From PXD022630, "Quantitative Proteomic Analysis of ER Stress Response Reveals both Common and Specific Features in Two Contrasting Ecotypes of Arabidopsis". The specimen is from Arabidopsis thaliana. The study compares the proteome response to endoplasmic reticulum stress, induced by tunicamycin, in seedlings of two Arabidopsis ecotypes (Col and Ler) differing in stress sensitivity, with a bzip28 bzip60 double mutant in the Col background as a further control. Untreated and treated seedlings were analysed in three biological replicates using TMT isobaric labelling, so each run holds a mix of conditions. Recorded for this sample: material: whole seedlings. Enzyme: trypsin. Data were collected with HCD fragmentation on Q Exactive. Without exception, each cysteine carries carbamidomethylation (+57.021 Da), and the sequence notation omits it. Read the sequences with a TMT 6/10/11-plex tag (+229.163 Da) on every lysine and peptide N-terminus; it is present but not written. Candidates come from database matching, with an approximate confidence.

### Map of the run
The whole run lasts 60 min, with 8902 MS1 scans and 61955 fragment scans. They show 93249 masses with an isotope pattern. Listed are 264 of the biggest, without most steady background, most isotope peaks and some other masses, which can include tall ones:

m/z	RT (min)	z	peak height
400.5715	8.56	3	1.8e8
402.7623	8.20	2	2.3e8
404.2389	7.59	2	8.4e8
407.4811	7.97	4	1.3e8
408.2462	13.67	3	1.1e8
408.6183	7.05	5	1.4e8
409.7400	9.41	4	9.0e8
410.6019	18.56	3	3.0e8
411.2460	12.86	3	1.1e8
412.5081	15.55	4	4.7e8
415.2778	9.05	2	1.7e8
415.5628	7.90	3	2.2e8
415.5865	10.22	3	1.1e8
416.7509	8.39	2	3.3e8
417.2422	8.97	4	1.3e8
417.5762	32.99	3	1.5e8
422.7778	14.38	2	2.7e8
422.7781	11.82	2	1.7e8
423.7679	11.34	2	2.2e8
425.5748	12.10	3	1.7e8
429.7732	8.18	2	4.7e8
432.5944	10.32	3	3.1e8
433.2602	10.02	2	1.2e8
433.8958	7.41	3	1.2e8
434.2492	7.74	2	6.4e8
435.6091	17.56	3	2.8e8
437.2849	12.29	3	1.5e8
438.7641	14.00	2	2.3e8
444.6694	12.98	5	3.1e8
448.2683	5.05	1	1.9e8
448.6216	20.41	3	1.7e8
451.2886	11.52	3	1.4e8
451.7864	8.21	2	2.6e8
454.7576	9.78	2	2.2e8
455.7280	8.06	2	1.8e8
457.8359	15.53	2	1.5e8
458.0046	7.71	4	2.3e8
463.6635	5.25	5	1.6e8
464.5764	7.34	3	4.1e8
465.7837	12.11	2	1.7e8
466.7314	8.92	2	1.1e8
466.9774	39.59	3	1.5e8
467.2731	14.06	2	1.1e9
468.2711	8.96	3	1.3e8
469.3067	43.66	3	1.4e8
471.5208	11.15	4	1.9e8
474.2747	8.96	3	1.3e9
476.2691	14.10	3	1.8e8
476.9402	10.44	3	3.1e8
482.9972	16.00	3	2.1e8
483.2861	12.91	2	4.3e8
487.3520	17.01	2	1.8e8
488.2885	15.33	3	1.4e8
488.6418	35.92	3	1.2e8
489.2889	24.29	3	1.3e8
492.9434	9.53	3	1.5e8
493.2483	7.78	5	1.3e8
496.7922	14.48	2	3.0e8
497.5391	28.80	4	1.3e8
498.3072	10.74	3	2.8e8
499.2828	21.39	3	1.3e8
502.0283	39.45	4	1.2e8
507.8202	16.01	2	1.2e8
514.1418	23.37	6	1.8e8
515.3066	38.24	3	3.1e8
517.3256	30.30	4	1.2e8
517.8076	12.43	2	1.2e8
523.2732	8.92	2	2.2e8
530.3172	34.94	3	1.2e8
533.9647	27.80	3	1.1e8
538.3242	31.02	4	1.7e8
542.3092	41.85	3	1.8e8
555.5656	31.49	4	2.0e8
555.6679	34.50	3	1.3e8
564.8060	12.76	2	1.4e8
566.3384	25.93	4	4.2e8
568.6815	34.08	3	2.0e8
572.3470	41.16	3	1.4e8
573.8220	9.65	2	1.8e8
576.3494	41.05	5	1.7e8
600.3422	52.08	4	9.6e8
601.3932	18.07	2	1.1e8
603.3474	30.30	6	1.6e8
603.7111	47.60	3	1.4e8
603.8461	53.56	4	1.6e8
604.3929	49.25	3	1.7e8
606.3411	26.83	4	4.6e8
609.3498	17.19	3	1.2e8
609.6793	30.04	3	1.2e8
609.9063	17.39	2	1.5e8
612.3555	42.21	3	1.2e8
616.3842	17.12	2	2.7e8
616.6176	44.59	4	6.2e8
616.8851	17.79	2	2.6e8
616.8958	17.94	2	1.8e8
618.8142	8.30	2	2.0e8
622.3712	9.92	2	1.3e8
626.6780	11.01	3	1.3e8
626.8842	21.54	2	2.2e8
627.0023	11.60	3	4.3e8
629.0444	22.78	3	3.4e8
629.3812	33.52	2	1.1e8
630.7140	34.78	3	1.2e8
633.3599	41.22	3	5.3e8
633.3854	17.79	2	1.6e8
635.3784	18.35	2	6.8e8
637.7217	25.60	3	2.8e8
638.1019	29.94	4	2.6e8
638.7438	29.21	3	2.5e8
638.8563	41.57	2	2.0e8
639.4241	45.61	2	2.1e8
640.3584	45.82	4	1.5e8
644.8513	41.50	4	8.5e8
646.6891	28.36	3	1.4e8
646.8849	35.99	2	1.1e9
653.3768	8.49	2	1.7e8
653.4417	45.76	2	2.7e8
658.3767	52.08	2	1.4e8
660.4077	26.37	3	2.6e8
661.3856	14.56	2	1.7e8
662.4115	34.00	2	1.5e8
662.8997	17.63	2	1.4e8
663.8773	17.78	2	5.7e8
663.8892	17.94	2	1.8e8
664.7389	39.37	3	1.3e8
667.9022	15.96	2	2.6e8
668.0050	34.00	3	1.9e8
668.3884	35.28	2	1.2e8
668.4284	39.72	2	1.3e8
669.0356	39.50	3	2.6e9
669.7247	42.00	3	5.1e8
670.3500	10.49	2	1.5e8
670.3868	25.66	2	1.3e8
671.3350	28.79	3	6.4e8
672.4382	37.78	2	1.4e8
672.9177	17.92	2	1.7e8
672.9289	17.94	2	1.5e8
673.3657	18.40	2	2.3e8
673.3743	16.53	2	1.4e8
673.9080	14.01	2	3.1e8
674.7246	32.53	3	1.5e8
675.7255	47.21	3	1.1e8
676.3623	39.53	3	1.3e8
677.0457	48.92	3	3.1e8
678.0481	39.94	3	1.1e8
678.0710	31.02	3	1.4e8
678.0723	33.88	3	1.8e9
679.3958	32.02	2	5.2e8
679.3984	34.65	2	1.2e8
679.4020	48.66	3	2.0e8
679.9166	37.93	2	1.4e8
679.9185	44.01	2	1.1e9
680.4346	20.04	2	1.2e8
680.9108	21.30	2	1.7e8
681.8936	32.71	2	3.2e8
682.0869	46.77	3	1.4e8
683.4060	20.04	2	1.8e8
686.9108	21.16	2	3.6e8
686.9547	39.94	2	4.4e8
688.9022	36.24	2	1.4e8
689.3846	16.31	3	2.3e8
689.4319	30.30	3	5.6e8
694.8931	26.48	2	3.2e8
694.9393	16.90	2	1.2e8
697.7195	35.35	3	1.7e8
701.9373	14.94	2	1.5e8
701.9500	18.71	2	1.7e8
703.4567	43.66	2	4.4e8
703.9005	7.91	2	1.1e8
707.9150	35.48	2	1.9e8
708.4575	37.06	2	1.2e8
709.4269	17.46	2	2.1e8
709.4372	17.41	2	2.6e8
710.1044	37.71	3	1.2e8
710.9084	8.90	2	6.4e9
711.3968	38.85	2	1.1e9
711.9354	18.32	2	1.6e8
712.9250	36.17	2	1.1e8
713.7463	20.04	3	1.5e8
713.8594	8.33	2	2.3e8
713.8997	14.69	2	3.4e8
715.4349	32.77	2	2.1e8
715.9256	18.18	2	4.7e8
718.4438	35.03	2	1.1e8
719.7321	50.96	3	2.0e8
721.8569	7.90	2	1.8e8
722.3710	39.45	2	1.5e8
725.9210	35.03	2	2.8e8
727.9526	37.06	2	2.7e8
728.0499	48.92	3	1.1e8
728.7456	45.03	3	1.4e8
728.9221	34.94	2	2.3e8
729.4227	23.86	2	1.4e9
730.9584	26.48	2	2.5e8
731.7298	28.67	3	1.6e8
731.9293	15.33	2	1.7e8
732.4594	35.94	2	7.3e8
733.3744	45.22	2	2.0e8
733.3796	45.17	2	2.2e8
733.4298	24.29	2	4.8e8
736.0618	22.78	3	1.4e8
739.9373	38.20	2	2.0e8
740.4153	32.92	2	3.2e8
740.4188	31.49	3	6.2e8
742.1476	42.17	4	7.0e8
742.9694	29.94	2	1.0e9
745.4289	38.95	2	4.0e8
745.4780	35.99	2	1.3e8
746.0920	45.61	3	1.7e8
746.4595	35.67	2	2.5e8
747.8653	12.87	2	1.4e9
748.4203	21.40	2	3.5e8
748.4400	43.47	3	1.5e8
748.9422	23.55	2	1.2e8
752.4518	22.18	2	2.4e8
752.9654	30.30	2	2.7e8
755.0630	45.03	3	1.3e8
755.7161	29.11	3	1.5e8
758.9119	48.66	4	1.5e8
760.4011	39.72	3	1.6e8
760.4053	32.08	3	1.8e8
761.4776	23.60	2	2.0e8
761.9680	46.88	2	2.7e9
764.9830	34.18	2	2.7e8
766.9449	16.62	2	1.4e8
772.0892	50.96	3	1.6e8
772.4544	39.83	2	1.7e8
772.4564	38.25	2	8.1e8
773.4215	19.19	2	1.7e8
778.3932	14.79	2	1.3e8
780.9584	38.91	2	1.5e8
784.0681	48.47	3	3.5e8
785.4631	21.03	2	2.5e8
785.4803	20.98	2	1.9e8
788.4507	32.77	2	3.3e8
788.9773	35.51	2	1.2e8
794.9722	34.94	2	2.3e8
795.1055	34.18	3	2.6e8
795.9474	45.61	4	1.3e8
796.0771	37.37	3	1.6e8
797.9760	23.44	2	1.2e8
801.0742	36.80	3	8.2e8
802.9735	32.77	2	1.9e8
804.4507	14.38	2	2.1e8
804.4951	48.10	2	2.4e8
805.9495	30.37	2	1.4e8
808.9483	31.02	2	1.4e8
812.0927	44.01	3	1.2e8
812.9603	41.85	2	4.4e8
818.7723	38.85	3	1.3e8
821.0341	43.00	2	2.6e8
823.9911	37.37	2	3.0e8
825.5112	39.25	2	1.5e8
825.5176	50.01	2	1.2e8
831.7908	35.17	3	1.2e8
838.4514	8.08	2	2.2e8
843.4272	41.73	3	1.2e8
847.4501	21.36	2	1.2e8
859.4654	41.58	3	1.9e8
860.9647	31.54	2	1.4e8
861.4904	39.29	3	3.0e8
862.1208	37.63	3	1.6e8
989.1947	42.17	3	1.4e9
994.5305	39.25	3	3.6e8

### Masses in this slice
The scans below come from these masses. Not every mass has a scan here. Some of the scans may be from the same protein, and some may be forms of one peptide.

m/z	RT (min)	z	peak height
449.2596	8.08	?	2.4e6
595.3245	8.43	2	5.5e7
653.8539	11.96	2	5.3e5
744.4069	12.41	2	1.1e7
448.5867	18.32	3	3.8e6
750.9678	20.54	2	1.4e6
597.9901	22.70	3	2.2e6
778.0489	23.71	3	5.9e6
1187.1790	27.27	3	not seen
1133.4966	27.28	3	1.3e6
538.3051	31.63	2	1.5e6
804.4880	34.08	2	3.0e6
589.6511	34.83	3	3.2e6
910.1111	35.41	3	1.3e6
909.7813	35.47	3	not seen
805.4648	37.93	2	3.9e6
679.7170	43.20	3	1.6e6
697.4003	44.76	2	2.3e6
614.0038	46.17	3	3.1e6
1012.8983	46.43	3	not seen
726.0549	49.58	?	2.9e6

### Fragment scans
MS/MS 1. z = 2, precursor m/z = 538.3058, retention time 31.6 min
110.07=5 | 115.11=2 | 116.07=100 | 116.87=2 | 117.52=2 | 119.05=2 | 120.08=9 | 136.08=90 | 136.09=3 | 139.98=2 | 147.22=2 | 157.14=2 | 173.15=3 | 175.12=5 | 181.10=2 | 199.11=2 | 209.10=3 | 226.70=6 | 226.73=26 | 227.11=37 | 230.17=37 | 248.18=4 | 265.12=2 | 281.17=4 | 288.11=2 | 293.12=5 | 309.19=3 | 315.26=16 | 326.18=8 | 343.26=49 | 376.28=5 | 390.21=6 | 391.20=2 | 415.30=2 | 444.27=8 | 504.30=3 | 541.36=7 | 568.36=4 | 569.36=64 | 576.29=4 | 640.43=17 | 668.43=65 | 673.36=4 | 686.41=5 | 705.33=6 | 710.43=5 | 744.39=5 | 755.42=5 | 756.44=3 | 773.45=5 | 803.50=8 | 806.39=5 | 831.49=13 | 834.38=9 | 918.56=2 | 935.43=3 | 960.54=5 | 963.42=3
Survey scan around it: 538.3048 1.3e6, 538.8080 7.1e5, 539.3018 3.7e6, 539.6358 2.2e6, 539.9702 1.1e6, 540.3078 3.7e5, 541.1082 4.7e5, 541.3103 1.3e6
Fragment matches: y1 +P at 116.07; b1 +L at 343.26; b3 +PE at 569.36; b4 +V at 668.43; b5 +Y at 831.49; b6 +E at 960.54; y2-H2O at 227.11; a1 at 315.26; a3 at 541.36; a4 at 640.43; a5 at 803.50; internal YE-CO at 265.12; internal YE at 293.12; internal PEV at 326.18; immonium Y at 136.08; cleaved tag at 230.17
Assignment: LPEVYEP
Reliability: 75%
Other candidates: none close

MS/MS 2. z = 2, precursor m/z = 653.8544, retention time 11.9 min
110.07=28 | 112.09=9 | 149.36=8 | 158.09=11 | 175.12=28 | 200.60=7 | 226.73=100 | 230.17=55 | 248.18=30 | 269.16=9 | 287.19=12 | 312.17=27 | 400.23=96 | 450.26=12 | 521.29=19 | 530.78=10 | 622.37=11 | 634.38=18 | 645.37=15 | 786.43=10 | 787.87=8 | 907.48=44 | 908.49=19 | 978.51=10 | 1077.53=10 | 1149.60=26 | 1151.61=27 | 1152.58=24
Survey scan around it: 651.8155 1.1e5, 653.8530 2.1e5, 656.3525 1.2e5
Fragment matches: y1 +R at 175.12; y4 +APG at 400.23; b1 +G at 287.19; b2 +Y at 450.26; b3 +A at 521.29; b4 +L at 634.38; b7 +GTD at 907.48; b8 +A at 978.51; y1-NH3 at 158.09; y3-NH3 at 312.17; immonium R-NH3 at 112.09; cleaved tag at 230.17; b7 iso1 at 908.49
Assignment: GYALGTDAPGR
Reliability: 99%
Other candidates: none close

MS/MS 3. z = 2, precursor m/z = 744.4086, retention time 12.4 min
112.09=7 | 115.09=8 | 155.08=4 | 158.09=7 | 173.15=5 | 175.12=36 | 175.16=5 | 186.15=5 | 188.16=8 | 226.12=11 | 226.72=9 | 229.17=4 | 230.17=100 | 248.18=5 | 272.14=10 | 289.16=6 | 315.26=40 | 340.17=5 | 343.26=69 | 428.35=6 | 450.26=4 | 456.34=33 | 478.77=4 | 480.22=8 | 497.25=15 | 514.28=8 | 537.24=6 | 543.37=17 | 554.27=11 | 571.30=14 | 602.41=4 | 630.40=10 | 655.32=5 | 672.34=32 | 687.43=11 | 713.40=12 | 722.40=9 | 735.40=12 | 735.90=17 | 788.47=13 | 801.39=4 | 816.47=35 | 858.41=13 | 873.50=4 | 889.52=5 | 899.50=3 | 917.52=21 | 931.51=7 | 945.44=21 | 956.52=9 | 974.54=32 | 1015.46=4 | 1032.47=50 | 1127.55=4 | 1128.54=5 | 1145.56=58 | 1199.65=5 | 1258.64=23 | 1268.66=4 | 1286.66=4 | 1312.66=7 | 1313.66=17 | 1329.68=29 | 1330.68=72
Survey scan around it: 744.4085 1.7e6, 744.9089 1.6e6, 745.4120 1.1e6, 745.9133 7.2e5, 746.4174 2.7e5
Fragment matches: y1 +R at 175.12; y2 +N at 289.16; y4 +PQ at 514.28; y5 +G at 571.30; y6 +T at 672.34; y7 +E at 801.39; y8 +G at 858.41; y9 +S at 945.44; y10 +S at 1032.47; y11 +L at 1145.56; b1 +L at 343.26; b2 +L at 456.34; b3 +S at 543.37; b4 +S at 630.40; b5 +G at 687.43; b6 +E at 816.47; b7 +T at 917.52; b8 +G at 974.54; b10 +PQ at 1199.65; y1-NH3 at 158.09; y2-NH3 at 272.14; y4-NH3 at 497.25; y5-NH3 at 554.27; y6-NH3 at 655.32; y11-H2O at 1127.55; y11-NH3 at 1128.54; b7-H2O at 899.50; b8-H2O at 956.52; a1 at 315.26; a2 at 428.35; a4 at 602.41; a6 at 788.47; a7 at 889.52; parent-H2O++ at 735.40; parent-NH3++ at 735.90; internal GP at 155.08; internal PQ at 226.12; internal PQN at 340.17; immonium R-NH3 at 112.09; cleaved tag at 230.17
Assignment: LLSSGETGPQNR
Reliability: 99%
Other candidates: none close

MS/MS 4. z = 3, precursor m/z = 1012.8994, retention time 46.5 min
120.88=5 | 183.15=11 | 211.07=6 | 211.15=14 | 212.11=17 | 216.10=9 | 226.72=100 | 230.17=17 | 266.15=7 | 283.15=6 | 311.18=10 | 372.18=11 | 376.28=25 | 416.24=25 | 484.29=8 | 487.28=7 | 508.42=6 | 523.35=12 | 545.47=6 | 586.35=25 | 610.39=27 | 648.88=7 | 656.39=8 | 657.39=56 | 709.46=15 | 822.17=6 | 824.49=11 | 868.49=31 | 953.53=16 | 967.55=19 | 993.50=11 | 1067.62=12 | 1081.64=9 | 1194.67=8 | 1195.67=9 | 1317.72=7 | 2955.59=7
Fragment matches: y1 +K at 376.28; y2 +F at 523.35; y3 +S at 610.39; y4 +V at 709.46; y5 +D at 824.49; y6 +E at 953.53; b2 +AN(+0.98) at 416.24; b3 +A at 487.28; b4 +V at 586.35; b5 +A at 657.39; b7 +PN at 868.49; b8 +V at 967.55; b10 +IN at 1194.67; internal PL-CO at 183.15; internal PL at 211.15; internal PN at 212.11; internal NT at 216.10; internal APN at 283.15; internal PNV at 311.18; cleaved tag at 230.17; b10 iso1 at 1195.67
Assignment: AN(+0.98)AVAPNVINTPLSQSYLEDVSFK
Reliability: 98%
Other candidates: none close

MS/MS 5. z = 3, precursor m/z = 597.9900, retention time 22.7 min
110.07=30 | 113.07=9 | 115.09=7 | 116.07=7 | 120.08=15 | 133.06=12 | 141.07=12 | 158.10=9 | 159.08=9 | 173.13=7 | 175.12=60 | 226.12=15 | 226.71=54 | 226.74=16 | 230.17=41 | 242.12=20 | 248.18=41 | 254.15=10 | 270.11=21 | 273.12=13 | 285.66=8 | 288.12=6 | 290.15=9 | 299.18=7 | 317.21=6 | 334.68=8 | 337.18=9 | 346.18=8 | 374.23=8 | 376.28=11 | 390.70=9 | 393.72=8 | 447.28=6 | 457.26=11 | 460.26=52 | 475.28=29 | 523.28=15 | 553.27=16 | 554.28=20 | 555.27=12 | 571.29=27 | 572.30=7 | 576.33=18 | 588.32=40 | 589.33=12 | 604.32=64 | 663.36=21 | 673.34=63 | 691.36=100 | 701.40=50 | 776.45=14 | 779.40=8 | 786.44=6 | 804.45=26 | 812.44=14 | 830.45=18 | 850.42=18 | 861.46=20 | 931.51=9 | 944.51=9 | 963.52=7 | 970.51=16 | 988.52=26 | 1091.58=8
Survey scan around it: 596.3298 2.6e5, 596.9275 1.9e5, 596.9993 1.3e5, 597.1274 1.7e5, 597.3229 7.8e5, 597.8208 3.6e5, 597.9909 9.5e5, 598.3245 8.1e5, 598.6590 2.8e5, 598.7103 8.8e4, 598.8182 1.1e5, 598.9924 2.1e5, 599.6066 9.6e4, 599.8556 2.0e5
Fragment matches: y1 +R at 175.12; y2 +D at 290.15; y4 +GI at 460.26; y5 +Q at 588.32; y6 +L at 701.40; y7 +E at 830.45; y8 +T at 931.51; y9 +G at 988.52; b1 +S at 317.21; b2 +G at 374.23; b3 +T at 475.28; b4 +E at 604.32; b5 +S at 691.36; b6 +L at 804.45; b7 +G at 861.46; y1-NH3 at 158.10; y2-NH3 at 273.12; y5-NH3 at 571.29; y5-H2O++ at 285.66; y7-H2O at 812.44; y9-H2O at 970.51; b3-H2O at 457.26; b5-H2O at 673.34; b6-H2O at 786.44; b8-H2O at 944.51; a3 at 447.28; a4 at 576.33; a5 at 663.36; a6 at 776.45; internal GT-H2O at 141.07; internal GT at 159.08; internal GTE-H2O at 270.11; internal GTE at 288.12; internal LQG at 299.18; cleaved tag at 230.17; y5 iso1 at 589.33
Assignment: SGTESLGTELQGIDR
Reliability: 99%
Other candidates: none close

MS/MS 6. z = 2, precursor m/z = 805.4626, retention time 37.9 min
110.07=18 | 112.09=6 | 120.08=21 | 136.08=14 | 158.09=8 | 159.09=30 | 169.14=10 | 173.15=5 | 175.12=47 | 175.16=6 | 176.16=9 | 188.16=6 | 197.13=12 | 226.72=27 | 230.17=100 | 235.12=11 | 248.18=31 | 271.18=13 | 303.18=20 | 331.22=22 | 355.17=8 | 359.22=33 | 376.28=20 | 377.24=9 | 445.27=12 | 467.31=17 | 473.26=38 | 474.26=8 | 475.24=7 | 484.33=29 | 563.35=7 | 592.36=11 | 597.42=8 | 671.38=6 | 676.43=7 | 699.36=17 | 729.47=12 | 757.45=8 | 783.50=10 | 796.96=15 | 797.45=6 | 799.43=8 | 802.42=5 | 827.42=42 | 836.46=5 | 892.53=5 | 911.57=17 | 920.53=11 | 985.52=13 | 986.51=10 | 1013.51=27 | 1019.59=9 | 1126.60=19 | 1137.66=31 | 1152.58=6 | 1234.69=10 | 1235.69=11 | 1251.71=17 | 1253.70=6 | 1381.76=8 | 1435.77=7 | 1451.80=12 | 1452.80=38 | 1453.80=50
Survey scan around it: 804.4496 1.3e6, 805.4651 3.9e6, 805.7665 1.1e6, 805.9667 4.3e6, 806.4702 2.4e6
Fragment matches: y1 +R at 175.12; y4 +PVL at 484.33; y5 +I at 597.42; y6 +W at 783.50; y7 +Q at 911.57; y9 +PE at 1137.66; y10 +N at 1251.71; b1 +E at 359.22; b2 +N at 473.26; b4 +PE at 699.36; b5 +Q at 827.42; b6 +W at 1013.51; b7 +I at 1126.60; y1-NH3 at 158.09; y2-NH3 at 271.18; y4-NH3 at 467.31; y10-NH3 at 1234.69; a1 at 331.22; a2 at 445.27; a4 at 671.38; a5 at 799.43; a6 at 985.52; internal PV-CO at 169.14; internal PV at 197.13; internal PEQ at 355.17; immonium R-NH3 at 112.09; immonium W at 159.09; cleaved tag at 230.17; b2 iso1 at 474.26; a6 iso1 at 986.51; y10-NH3 iso1 at 1235.69
Assignment: ENPEQWIPVLR
Reliability: 99%
Other candidates: none close

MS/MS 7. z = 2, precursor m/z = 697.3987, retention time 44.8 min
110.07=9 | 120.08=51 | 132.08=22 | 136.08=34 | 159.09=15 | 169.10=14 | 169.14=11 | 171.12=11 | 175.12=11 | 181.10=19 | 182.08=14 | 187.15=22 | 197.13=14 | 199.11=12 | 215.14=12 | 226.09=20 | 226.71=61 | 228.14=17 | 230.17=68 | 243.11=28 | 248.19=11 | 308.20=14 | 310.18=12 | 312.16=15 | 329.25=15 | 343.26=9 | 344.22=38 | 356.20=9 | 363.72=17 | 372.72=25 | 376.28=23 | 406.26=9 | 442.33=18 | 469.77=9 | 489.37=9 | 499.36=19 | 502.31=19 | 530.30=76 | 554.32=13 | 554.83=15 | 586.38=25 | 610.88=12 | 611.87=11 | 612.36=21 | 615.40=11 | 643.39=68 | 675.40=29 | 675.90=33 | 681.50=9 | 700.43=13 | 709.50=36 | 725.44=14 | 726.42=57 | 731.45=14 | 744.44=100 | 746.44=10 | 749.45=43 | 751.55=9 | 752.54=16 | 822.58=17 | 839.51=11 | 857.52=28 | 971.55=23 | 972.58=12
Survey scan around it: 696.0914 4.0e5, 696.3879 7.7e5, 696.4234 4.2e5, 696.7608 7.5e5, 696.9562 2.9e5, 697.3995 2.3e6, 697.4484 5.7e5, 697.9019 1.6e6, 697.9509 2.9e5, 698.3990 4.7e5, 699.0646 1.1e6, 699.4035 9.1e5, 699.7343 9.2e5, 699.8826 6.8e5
Fragment matches: y1 +Y at 182.08; b1 +N at 344.22; b2 +W at 530.30; b3 +I at 643.39; b4 +T at 744.44; b5 +I at 857.52; b4-H2O at 726.42; b5-H2O at 839.51; a2 at 502.31; a3 at 615.40; internal INQ at 356.20; immonium Y at 136.08; immonium W at 159.09; cleaved tag at 230.17
Assignment: NWITINQLY
Reliability: 99%
Other candidates: none close

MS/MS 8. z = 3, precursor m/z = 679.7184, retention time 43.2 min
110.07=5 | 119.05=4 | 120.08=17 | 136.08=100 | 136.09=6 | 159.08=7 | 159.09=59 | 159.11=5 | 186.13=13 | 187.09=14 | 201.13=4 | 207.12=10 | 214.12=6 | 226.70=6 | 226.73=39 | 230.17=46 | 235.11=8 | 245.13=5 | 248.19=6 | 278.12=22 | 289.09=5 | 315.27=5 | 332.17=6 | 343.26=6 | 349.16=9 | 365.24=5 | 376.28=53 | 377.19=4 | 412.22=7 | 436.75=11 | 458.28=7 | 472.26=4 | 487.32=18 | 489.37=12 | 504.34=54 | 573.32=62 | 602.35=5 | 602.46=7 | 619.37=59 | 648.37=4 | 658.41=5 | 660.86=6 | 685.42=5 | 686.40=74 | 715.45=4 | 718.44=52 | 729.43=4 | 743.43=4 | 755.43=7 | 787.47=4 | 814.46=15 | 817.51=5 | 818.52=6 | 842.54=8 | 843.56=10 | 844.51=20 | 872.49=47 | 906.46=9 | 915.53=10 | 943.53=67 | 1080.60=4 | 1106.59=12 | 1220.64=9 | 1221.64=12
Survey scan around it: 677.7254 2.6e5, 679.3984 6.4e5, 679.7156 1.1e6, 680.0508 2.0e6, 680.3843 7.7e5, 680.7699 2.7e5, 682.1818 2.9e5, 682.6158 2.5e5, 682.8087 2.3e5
Fragment matches: y1 +K at 376.28; y2 +Q at 504.34; y3 +D at 619.37; y4 +V at 718.44; y5 +V at 817.51; b1 +L at 343.26; b2 +N(+0.98) at 458.28; b3 +D at 573.32; b4 +L at 686.40; b5 +W at 872.49; b6 +A at 943.53; b7 +Y at 1106.59; b8 +N at 1220.64; y2-NH3 at 487.32; y3-NH3 at 602.35; a1 at 315.27; a4 at 658.41; a6 at 915.53; internal NV-CO at 186.13; internal AY-CO at 207.12; internal NV at 214.12; internal AY at 235.11; internal YN at 278.12; internal AYN at 349.16; internal YNV at 377.19; immonium Y at 136.08; immonium W at 159.09; cleaved tag at 230.17; b8 iso1 at 1221.64
Assignment: LN(+0.98)DLWAYNVVDQK
Reliability: 99%
Other candidates: none close

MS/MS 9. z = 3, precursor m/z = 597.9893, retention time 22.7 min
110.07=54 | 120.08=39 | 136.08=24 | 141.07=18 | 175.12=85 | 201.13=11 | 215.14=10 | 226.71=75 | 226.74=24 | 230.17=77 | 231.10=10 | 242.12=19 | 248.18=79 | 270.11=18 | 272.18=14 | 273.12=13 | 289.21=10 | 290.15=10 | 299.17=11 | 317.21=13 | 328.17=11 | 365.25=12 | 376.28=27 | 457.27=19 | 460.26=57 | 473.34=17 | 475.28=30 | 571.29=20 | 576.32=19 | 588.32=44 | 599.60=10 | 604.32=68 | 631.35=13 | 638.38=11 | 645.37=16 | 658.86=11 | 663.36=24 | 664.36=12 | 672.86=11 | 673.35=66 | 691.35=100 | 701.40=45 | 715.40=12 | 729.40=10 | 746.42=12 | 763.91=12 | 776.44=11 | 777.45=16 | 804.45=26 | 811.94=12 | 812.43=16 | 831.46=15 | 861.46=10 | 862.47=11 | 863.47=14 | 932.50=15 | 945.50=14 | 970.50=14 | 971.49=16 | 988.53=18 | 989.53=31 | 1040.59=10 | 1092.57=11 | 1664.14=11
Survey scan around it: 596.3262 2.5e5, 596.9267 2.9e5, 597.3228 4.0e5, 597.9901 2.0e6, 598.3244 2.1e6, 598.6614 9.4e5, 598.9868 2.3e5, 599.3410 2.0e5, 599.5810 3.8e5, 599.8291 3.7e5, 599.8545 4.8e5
Same precursor as scan 5 and at about the same time. Shared peaks include scan 5's b6, b7, y1, y2, y4, y5, y6 and y9.
Fragment matches: y1 +R at 175.12; y2 +D at 290.15; y4 +GI at 460.26; y5 +Q at 588.32; y6 +L at 701.40; y9 +GTE at 988.53; b1 +S at 317.21; b3 +GT at 475.28; b4 +E at 604.32; b5 +S at 691.35; b6 +L at 804.45; b7 +G at 861.46; y2-NH3 at 273.12; y5-NH3 at 571.29; y7-H2O at 812.43; y9-H2O at 970.50; y9-NH3 at 971.49; b3-H2O at 457.27; b5-H2O at 673.35; a1 at 289.21; a4 at 576.32; a5 at 663.36; a6 at 776.44; internal SL at 201.13; internal TE at 231.10; internal LQG at 299.17; cleaved tag at 230.17; a5 iso1 at 664.36; b7 iso1 at 862.47
Assignment: SGTESLGTELQGIDR
Reliability: 99%
Other candidates: none close

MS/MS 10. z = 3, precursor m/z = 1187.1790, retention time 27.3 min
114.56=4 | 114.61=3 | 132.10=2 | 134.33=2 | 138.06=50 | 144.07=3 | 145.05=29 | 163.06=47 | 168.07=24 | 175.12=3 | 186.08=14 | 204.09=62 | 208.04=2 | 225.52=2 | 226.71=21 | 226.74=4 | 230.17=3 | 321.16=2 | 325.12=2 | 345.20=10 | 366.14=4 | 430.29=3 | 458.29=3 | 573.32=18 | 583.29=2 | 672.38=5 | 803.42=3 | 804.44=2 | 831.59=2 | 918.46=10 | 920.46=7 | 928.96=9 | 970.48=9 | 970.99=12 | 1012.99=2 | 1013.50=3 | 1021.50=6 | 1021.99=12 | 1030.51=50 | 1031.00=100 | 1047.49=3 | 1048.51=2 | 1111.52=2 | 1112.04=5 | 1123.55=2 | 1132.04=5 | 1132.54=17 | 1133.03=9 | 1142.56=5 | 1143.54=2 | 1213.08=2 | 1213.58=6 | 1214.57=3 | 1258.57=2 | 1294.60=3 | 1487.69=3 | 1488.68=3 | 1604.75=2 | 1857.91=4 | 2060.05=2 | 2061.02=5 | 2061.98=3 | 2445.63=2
Fragment matches: y1 +R at 175.12; y5 at 583.29; b1 +D at 345.20; b2 +I at 458.29; b3 +D at 573.32; b4 +V at 672.38; b5 +M at 803.42; b6 +D at 918.46; b7 +E at 1047.49; y2-NH3 at 321.16; b8-H2O at 1142.56; a2 at 430.29; HexNAc fragment at 138.06; HexNAc fragment at 144.07; HexNAc-2H2O at 168.07; HexNAc-H2O at 186.08; HexNAc at 204.09; HexHexNAc at 366.14; Y0++ at 928.96; Y1++ at 1030.51; Y2++ at 1132.04; Y3++ at 1213.08; cleaved tag at 230.17; b5 iso1 at 804.44; Y1++ iso1 at 1031.00; b7 iso1 at 1048.51; Y3++ iso1 at 1213.58
Assignment: DIDVMDELNSTGYR with an N-glycan of about 1703 Da, composition not settled
Reliability: 90%
Other candidates: none close

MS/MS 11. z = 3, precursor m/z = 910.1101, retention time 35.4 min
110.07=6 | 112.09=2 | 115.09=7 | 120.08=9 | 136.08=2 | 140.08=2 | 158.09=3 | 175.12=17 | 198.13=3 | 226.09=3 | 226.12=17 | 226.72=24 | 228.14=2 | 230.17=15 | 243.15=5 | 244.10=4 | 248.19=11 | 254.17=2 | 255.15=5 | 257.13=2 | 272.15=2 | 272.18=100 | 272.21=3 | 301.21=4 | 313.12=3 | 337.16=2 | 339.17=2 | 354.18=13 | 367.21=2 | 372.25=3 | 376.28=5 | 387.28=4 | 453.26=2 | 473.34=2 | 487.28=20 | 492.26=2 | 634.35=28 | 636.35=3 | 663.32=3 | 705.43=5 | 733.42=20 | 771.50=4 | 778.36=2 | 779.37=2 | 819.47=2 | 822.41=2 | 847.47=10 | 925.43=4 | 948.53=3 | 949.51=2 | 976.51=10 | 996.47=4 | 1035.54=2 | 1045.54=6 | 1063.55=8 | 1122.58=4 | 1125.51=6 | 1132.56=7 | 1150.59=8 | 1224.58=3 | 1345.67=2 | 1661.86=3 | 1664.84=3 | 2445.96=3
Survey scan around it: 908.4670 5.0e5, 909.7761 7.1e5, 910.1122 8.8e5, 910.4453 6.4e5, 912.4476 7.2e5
Fragment matches: y1 +R at 175.12; y2 +P at 272.18; y5 +EFD at 663.32; y6 +D at 778.36; y7 +F at 925.43; y8 +A at 996.47; y9 +E at 1125.51; y10 +V at 1224.58; b1 +A at 301.21; b2 +A at 372.25; b3 +D at 487.28; b4 +F at 634.35; b5 +V at 733.42; b6 +N at 847.47; b7 +E at 976.51; b8 +S at 1063.55; b9 +S at 1150.59; y1-NH3 at 158.09; y2-H2O at 254.17; y2-NH3 at 255.15; b8-H2O at 1045.54; b9-H2O at 1132.56; a5 at 705.43; a6 at 819.47; a7 at 948.53; a8 at 1035.54; a9 at 1122.58; internal PQ-CO at 198.13; internal NE-H2O at 226.09; internal PQ at 226.12; internal QV at 228.14; internal NE at 244.10; internal QQ at 257.13; internal PQQ at 354.18; internal PQQV at 453.26; immonium R-NH3 at 112.09; immonium F at 120.08; cleaved tag at 230.17; y6 iso1 at 779.37
Assignment: AADFVNESSPQQVEAFDEFDPR at M+1
Reliability: 95%
Other candidates: none close

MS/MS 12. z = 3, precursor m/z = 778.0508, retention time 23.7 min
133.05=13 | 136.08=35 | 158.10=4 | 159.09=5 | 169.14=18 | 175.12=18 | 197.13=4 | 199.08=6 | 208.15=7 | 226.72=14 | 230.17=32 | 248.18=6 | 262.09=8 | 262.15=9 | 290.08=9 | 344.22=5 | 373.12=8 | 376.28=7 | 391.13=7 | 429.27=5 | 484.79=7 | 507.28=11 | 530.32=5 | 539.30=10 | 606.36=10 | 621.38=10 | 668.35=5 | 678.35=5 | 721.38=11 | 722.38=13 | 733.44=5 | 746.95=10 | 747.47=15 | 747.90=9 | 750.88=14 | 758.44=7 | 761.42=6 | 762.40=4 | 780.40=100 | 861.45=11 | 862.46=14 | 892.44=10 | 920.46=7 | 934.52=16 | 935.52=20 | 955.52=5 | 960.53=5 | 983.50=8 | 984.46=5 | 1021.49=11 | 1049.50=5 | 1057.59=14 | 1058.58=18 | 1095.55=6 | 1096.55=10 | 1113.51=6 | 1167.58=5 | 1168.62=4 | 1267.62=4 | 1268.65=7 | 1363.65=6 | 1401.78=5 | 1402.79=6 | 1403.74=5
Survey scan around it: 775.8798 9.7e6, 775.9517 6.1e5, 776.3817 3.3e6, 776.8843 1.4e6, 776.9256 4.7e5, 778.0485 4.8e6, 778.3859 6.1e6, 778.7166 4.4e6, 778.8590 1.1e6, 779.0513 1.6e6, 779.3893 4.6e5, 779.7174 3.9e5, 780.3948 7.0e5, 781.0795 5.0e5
Fragment matches: y1 +R at 175.12; y4 +LQN at 530.32; y7 +TTE at 861.45; y8 +V at 960.53; y9 +P at 1057.59; b1 +N at 344.22; b2 +Y at 507.28; b3 +V at 606.36; b4 +D at 721.38; y1-NH3 at 158.10; immonium Y at 136.08; cleaved tag at 230.17
Assignment: NYVDM(+15.99)DEYPVTTELQNR
Reliability: 99%
Other candidates: none close

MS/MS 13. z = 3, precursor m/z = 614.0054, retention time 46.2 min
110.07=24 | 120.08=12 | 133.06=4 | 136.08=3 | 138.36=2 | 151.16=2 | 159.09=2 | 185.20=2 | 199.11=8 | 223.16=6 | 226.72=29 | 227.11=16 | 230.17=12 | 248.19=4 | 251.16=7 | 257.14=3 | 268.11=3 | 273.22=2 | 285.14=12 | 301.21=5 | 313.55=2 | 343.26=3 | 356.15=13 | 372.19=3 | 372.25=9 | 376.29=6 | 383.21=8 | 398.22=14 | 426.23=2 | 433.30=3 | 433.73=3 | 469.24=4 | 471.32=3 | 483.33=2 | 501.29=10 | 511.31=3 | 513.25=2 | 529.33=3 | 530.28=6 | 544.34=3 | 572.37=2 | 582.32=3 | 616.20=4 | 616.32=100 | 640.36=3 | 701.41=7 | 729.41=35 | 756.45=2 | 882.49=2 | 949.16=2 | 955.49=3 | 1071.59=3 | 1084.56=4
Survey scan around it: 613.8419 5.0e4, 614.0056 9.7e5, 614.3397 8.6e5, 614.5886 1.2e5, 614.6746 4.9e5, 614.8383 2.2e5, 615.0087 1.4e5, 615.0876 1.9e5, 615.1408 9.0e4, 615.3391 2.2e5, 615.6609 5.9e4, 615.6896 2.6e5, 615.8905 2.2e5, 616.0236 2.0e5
Fragment matches: y1 +N at 133.06; y3 +HI at 383.21; y4 +F at 530.28; y6 +LI at 756.45; b1 +A at 301.21; b2 +A at 372.25; b3 +E at 501.29; b4 +D at 616.32; b5 +L at 729.41; b8 +PEE at 1084.56; y4-NH3 at 513.25; a1 at 273.22; a5 at 701.41; internal PE-CO at 199.11; internal HI-CO at 223.16; internal PE at 227.11; internal HI at 251.16; internal FH-CO at 257.14; internal FH at 285.14; internal PEE at 356.15; internal IFH at 398.22; internal LPEE at 469.24; internal LIFH at 511.31; internal PEELI at 582.32; immonium H at 110.07; immonium F at 120.08; cleaved tag at 230.17
Assignment: AAEDLPEELIFHIN
Reliability: 99%
Other candidates: none close

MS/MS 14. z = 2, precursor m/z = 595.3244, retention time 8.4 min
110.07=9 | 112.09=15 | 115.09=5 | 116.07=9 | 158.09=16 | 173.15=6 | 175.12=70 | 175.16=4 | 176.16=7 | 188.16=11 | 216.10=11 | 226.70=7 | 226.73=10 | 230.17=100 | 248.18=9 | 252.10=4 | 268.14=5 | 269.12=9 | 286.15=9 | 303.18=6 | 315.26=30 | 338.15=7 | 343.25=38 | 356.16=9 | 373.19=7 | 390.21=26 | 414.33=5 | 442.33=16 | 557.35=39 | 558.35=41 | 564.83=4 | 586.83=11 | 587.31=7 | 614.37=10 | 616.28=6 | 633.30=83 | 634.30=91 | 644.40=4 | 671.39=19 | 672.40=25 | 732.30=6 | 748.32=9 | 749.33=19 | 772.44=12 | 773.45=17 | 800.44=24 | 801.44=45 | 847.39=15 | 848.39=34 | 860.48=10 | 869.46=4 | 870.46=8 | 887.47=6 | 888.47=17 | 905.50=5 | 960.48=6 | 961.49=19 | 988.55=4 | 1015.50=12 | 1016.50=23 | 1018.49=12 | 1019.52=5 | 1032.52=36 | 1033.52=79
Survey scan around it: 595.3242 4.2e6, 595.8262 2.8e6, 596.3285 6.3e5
Fragment matches: y1 +R at 175.12; y2 +Q at 303.18; y3 +S at 390.21; y6 +GGE at 633.30; y7 +D at 748.32; y8 +V at 847.39; b1 +L at 343.25; b2 +V at 442.33; b3 +D at 557.35; b4 +G at 614.37; b5 +G at 671.39; b6 +E at 800.44; b7 +S at 887.47; y1-NH3 at 158.09; y2-NH3 at 286.15; y3-NH3 at 373.19; b7-H2O at 869.46; a1 at 315.26; a2 at 414.33; a6 at 772.44; immonium R-NH3 at 112.09; cleaved tag at 230.17
Assignment: LVDGGESQR
Reliability: 90%
Other candidates: none close

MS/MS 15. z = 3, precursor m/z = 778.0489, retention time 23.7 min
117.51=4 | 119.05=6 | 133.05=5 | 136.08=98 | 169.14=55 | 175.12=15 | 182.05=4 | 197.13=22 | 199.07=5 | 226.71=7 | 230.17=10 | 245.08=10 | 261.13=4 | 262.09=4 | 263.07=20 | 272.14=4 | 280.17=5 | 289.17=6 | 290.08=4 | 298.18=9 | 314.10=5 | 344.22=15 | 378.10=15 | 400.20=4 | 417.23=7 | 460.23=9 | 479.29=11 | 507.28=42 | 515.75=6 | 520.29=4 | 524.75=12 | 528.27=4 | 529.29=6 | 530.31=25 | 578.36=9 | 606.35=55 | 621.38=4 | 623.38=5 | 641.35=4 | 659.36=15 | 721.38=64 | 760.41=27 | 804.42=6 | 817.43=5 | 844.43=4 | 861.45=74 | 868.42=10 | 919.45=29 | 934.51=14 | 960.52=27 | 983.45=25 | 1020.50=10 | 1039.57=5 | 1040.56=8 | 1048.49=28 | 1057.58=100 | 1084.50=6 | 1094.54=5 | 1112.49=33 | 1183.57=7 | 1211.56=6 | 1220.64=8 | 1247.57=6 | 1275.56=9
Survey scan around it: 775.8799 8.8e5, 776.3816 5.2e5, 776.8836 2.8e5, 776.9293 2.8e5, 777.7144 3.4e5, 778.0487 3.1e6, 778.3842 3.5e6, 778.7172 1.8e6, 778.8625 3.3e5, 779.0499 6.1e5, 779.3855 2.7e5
Same precursor as scan 12 and at about the same time. Recurring here: that scan's b2, b3, b4, y1, y4, y7, y8 and y9.
Fragment matches: y1 +R at 175.12; y2 +N at 289.17; y3 +Q at 417.23; y4 +L at 530.31; y5 +E at 659.36; y6 +T at 760.41; y7 +T at 861.45; y8 +V at 960.52; y9 +P at 1057.58; y9++ at 529.29; y10 +Y at 1220.64; b1 +N at 344.22; b2 +Y at 507.28; b3 +V at 606.35; b4 +D at 721.38; b5 +M(+15.99) at 868.42; b6 +D at 983.45; b7 +E at 1112.49; b8 +Y at 1275.56; y2-NH3 at 272.14; y3-NH3 at 400.20; y7-NH3 at 844.43; y9-H2O at 1039.57; y9-NH3 at 1040.56; y9-H2O++ at 520.29; b5-CH4SO at 804.42; b6-CH4SO at 919.45; b7-CH4SO at 1048.49; b8-CH4SO at 1211.56; a2 at 479.29; a3 at 578.36; a7 at 1084.50; a8 at 1247.57; internal PV-CO at 169.14; internal PV at 197.13; internal DE at 245.08; internal YP at 261.13; internal DM(+15.99) at 263.07; internal PVT-H2O at 280.17; internal PVT at 298.18; internal DM(+15.99)D at 378.10; internal PVTTE at 528.27; internal PVTTEL at 641.35; immonium Y at 136.08; cleaved tag at 230.17
Assignment: NYVDM(+15.99)DEYPVTTELQNR
Reliability: 99%
Other candidates: none close

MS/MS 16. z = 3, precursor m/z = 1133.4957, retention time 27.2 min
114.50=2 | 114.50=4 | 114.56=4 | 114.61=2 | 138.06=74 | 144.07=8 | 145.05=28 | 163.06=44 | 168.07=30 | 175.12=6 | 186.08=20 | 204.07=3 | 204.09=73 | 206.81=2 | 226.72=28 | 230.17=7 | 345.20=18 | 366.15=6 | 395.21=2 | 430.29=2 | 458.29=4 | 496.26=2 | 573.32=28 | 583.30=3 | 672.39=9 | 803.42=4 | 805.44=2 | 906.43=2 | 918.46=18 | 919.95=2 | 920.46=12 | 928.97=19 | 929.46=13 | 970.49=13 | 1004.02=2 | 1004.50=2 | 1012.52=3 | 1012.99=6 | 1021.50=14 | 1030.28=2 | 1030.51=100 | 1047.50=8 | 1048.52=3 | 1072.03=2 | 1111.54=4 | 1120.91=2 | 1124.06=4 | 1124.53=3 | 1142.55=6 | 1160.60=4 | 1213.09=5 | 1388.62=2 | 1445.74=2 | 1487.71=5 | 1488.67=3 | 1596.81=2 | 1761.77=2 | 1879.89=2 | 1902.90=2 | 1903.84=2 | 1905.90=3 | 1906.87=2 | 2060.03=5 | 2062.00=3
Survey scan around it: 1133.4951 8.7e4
Fragment matches: y1 +R at 175.12; y3 +GY at 395.21; y4 +T at 496.26; y5 +S at 583.30; b1 +D at 345.20; b2 +I at 458.29; b3 +D at 573.32; b4 +V at 672.39; b5 +M at 803.42; b6 +D at 918.46; b7 +E at 1047.50; b8 +L at 1160.60; a2 at 430.29; HexNAc fragment at 138.06; HexNAc fragment at 144.07; HexNAc-2H2O at 168.07; HexNAc-H2O at 186.08; HexNAc at 204.09; HexHexNAc at 366.15; Y0++ at 928.97; Y1++ at 1030.51; Y3++ at 1213.09; Y1 at 2060.03; cleaved tag at 230.17; Y0++ iso1 at 929.46; b7 iso1 at 1048.52
Assignment: DIDVMDELNSTGYR plus an N-glycan near 1541 Da; its composition is open, taking the precursor as the M+1 isotope peak
Reliability: 90%
Other candidates: none close

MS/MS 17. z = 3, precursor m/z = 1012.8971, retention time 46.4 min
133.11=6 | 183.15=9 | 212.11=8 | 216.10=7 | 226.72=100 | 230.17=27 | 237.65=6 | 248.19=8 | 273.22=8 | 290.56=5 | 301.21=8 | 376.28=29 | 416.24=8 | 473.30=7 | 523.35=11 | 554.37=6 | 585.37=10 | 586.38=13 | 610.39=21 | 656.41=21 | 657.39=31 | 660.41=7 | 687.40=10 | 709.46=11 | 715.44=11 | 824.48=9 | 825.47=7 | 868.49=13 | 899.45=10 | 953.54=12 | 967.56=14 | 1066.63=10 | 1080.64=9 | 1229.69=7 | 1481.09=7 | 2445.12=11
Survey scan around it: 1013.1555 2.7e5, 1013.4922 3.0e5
Same precursor as scan 4 and at about the same time. The peaks in common include scan 4's b7, b8, y1, y2, y3, y4, y5 and y6.
Fragment matches: y1 +K at 376.28; y2 +F at 523.35; y3 +S at 610.39; y4 +V at 709.46; y5 +D at 824.48; y6 +E at 953.54; y7 +L at 1066.63; y8 +Y at 1229.69; b1 +A at 301.21; b2 +N(+0.98) at 416.24; b5 +AVA at 657.39; b7 +PN at 868.49; b8 +V at 967.56; b9 +I at 1080.64; a1 at 273.22; internal PN at 212.11; internal NT at 216.10; cleaved tag at 230.17; y5 iso1 at 825.47
Assignment: AN(+0.98)AVAPNVINTPLSQSYLEDVSFK
Reliability: 75%
Other candidates: ANAVAPN(+0.98)VINTPLSQSYLEDVSFK (prob. 20%)
Too few site-determining ions to place the modification firmly.

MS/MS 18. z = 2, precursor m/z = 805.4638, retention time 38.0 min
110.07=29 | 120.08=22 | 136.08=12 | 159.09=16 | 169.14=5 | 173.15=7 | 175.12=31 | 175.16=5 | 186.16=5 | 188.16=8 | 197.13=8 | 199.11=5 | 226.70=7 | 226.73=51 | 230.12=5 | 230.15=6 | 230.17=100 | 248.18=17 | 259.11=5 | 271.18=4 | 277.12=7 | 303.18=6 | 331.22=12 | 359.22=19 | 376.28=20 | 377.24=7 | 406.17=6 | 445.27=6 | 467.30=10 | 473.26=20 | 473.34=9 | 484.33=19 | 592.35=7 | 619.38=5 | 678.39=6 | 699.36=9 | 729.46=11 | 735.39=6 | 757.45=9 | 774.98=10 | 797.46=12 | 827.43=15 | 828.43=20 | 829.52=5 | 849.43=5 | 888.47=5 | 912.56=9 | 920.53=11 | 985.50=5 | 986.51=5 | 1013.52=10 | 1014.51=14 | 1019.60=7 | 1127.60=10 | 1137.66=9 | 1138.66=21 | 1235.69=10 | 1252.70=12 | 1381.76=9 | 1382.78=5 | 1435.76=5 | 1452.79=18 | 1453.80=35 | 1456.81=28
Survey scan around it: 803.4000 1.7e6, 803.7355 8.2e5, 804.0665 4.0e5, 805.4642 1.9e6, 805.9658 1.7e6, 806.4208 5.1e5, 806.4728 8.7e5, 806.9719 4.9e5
Same precursor as scan 6 and at about the same time. The peaks in common include scan 6's b1, b2, b4, b5, b6, y1, y4 and y9.
Fragment matches: y1 +R at 175.12; y4 +PVL at 484.33; y9 at 1137.66; b1 +E at 359.22; b2 +N at 473.26; b4 +PE at 699.36; b5 +Q at 827.43; b6 +W at 1013.52; y2-NH3 at 271.18; y4-NH3 at 467.30; a1 at 331.22; a2 at 445.27; a6 at 985.50; immonium W at 159.09; cleaved tag at 230.17; a6 iso1 at 986.51
Assignment: ENPEQWIPVLR
Reliability: 99%
Other candidates: none close

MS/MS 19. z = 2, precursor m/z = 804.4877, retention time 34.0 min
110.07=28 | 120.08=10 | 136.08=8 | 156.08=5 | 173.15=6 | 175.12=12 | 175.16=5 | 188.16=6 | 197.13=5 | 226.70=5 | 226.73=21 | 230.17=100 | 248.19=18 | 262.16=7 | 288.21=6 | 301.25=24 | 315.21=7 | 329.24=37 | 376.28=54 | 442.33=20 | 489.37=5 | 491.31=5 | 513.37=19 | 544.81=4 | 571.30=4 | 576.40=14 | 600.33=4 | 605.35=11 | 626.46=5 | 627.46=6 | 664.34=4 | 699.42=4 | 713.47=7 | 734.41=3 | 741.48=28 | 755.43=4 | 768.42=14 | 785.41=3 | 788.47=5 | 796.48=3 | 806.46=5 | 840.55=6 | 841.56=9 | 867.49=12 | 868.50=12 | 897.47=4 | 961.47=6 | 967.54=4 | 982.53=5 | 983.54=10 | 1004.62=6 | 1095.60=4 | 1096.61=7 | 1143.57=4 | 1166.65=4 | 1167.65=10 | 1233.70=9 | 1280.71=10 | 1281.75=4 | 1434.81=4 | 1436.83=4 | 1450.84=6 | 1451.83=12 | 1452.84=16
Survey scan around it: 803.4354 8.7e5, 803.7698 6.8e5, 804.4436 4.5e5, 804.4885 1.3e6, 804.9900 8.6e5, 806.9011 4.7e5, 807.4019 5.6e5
Fragment matches: y1 +K at 376.28; y2 +D at 491.31; y3 +N at 605.35; y4 +Y at 768.42; y5 +V at 867.49; y6 +D at 982.53; y7 +L at 1095.60; y8 +A at 1166.65; b1 +V at 329.24; b2 +L at 442.33; b3 +A at 513.37; b4 +L at 626.46; b5 +D at 741.48; b6 +V at 840.55; a1 at 301.25; immonium Y at 136.08; cleaved tag at 230.17; y5 iso1 at 868.50
Assignment: VLALDVYNDK
Reliability: 99%
Other candidates: none close

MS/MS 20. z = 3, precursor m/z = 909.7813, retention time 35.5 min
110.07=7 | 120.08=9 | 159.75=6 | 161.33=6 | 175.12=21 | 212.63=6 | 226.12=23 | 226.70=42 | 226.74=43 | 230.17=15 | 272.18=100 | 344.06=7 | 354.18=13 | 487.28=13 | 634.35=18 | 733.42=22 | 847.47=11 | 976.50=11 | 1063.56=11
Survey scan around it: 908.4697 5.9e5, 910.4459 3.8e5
Fragment matches: y1 +R at 175.12; y2 +P at 272.18; b3 +AAD at 487.28; b4 +F at 634.35; b5 +V at 733.42; b6 +N at 847.47; b7 +E at 976.50; b8 +S at 1063.56; internal PQ at 226.12; internal PQQ at 354.18; immonium F at 120.08; cleaved tag at 230.17
Assignment: AADFVNESSPQQVEAFDEFDPR
Reliability: 90%
Other candidates: none close

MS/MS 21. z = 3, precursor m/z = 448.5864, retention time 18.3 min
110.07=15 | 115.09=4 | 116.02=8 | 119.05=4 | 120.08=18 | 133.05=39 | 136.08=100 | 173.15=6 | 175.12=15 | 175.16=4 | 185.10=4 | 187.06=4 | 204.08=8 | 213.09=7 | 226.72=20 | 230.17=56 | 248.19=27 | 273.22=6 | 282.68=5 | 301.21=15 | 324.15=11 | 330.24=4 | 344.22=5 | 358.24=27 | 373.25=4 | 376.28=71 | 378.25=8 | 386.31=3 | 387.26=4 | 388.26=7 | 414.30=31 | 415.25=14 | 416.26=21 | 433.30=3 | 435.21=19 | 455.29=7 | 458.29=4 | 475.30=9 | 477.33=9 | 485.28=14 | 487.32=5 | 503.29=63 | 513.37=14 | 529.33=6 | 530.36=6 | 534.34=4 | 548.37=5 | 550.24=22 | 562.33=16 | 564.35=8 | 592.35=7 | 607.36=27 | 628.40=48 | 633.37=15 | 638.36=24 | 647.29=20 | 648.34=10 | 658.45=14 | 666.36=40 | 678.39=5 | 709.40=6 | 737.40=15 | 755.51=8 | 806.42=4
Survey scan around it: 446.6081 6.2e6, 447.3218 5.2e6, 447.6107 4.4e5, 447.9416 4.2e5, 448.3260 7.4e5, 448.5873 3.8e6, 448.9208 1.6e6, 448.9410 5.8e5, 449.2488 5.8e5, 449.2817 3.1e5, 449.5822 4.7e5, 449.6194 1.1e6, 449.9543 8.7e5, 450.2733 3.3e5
Fragment matches: y1 +K at 376.28; y3 +CA at 607.36; y4 +A at 678.39; b1 +W at 416.26; b2 +S at 503.29; b3 +Y at 666.36; b4 +A at 737.40; b2-H2O at 485.28; b3-H2O at 648.34; a1 at 388.26; a2 at 475.30; a3 at 638.36; a4 at 709.40; immonium C(cam) at 133.05; immonium Y at 136.08; cleaved tag at 230.17
Assignment: WSYACAK
Reliability: 99%
Other candidates: none close

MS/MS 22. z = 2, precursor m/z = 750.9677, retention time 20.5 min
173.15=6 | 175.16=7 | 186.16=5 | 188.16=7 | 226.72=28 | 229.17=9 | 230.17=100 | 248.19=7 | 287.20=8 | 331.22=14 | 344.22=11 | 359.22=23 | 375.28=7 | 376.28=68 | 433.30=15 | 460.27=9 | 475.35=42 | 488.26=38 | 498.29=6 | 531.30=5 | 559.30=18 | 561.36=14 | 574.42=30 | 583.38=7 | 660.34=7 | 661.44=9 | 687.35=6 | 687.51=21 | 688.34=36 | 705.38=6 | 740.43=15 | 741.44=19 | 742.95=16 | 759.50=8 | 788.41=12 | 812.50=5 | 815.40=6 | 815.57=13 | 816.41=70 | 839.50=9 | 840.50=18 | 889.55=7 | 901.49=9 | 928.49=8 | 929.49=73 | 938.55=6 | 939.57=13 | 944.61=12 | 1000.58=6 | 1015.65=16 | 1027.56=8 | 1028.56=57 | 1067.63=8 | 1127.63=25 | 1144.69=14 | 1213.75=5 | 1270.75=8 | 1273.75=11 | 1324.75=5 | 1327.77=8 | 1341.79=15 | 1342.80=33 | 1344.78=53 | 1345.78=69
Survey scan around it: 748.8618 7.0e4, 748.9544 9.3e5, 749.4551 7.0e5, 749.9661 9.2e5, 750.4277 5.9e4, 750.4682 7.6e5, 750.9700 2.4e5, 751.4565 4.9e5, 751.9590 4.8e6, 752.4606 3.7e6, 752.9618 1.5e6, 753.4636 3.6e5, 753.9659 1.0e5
Fragment matches: y1 +K at 376.28; y2 +G at 433.30; y3 +Q at 561.36; y5 +VV at 759.50; b1 +G at 287.20; b2 +G at 344.22; b4 +PG at 498.29; b6 +LE at 740.43; b7 +V at 839.50; b8 +V at 938.55; cleaved tag at 230.17; b6 iso1 at 741.44; b7 iso1 at 840.50; b8 iso1 at 939.57
Assignment: GGPGLEVVQGK at M+2
Reliability: 90%
Other candidates: none close

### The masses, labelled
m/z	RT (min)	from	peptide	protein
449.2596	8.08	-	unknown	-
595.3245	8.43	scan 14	LVDGGESQR	AXS2 (or a close relative)
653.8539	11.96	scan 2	GYALGTDAPGR	TGG1 (or a close relative)
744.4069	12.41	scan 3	LLSSGETGPQNR	thiohydroximate-O-sulfate sulfate/sulfur-lyase (nitrile-forming) (A0A7G2EIY8)
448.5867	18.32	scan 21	WSYACAK	AXS2 (or a close relative)
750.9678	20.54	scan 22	GGPGLEVVQGK at M+2	thiohydroximate-O-sulfate sulfate/sulfur-lyase (nitrile-forming) (A0A7G2EIY8)
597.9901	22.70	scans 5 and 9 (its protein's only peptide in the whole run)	SGTESLGTELQGIDR	VPS25 (rests on one peptide)
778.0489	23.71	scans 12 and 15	NYVDM(+15.99)DEYPVTTELQNR	GAD2 (or a close relative)
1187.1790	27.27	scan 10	DIDVMDELNSTGYR carrying about 1703 Da of N-glycan of unsettled composition	TGG1
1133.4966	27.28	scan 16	DIDVMDELNSTGYR, glycosylated (about 1541 Da of glycan, composition uncertain), taking the precursor as the M+1 isotope peak	TGG1
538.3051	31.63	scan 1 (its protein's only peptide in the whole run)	LPEVYEP (uncertain)	hypothetical protein (A0A7G2FJG6), if the peptide is right (rests on one peptide)
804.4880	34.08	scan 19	VLALDVYNDK	AXS2 (or a close relative)
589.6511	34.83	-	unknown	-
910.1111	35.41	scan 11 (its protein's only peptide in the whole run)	AADFVNESSPQQVEAFDEFDPR at M+1	EPSIN3 (rests on one peptide)
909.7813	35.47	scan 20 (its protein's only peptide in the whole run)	AADFVNESSPQQVEAFDEFDPR	EPSIN3 (rests on one peptide)
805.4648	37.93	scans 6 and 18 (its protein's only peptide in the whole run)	ENPEQWIPVLR	RPN5B (rests on one peptide)
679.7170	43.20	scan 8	LN(+0.98)DLWAYNVVDQK	thiohydroximate-O-sulfate sulfate/sulfur-lyase (nitrile-forming) (A0A7G2EIY8)
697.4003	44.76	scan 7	NWITINQLY	TGG1
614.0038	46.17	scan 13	AAEDLPEELIFHIN	GAD2
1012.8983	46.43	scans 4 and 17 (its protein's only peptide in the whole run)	AN(+0.98)AVAPNVINTPLSQSYLEDVSFK	At2g29340 (rests on one peptide)
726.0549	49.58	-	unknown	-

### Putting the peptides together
- Scans 2, 7, 10 and 16: 3 peptides of Myrosinase 1 (TGG1, P37702). These scans cover residues 100-113, 199-207 and 213-223 of its 541 residues. 1 of the peptides could also come from a close relative.
- Scans 3, 8 and 22: 3 peptides of thiohydroximate-O-sulfate sulfate/sulfur-lyase (nitrile-forming) (AT9943_LOCUS10409, A0A7G2EIY8). These scans cover residues 115-126, 150-162 and 177-187 of its 329 residues.
- Scans 12, 13 and 15: 2 peptides of Glutamate decarboxylase 2 (GAD2, Q42472). These scans cover residues 82-98 and 291-304 of its 494 residues. 1 of the peptides could also come from a close relative.
- Scans 14, 19 and 21: 3 peptides of UDP-D-apiose/UDP-D-xylose synthase 2 (AXS2, Q9SGE0). These scans cover residues 45-54, 183-189 and 252-260 of its 389 residues. Each could also come from a close relative.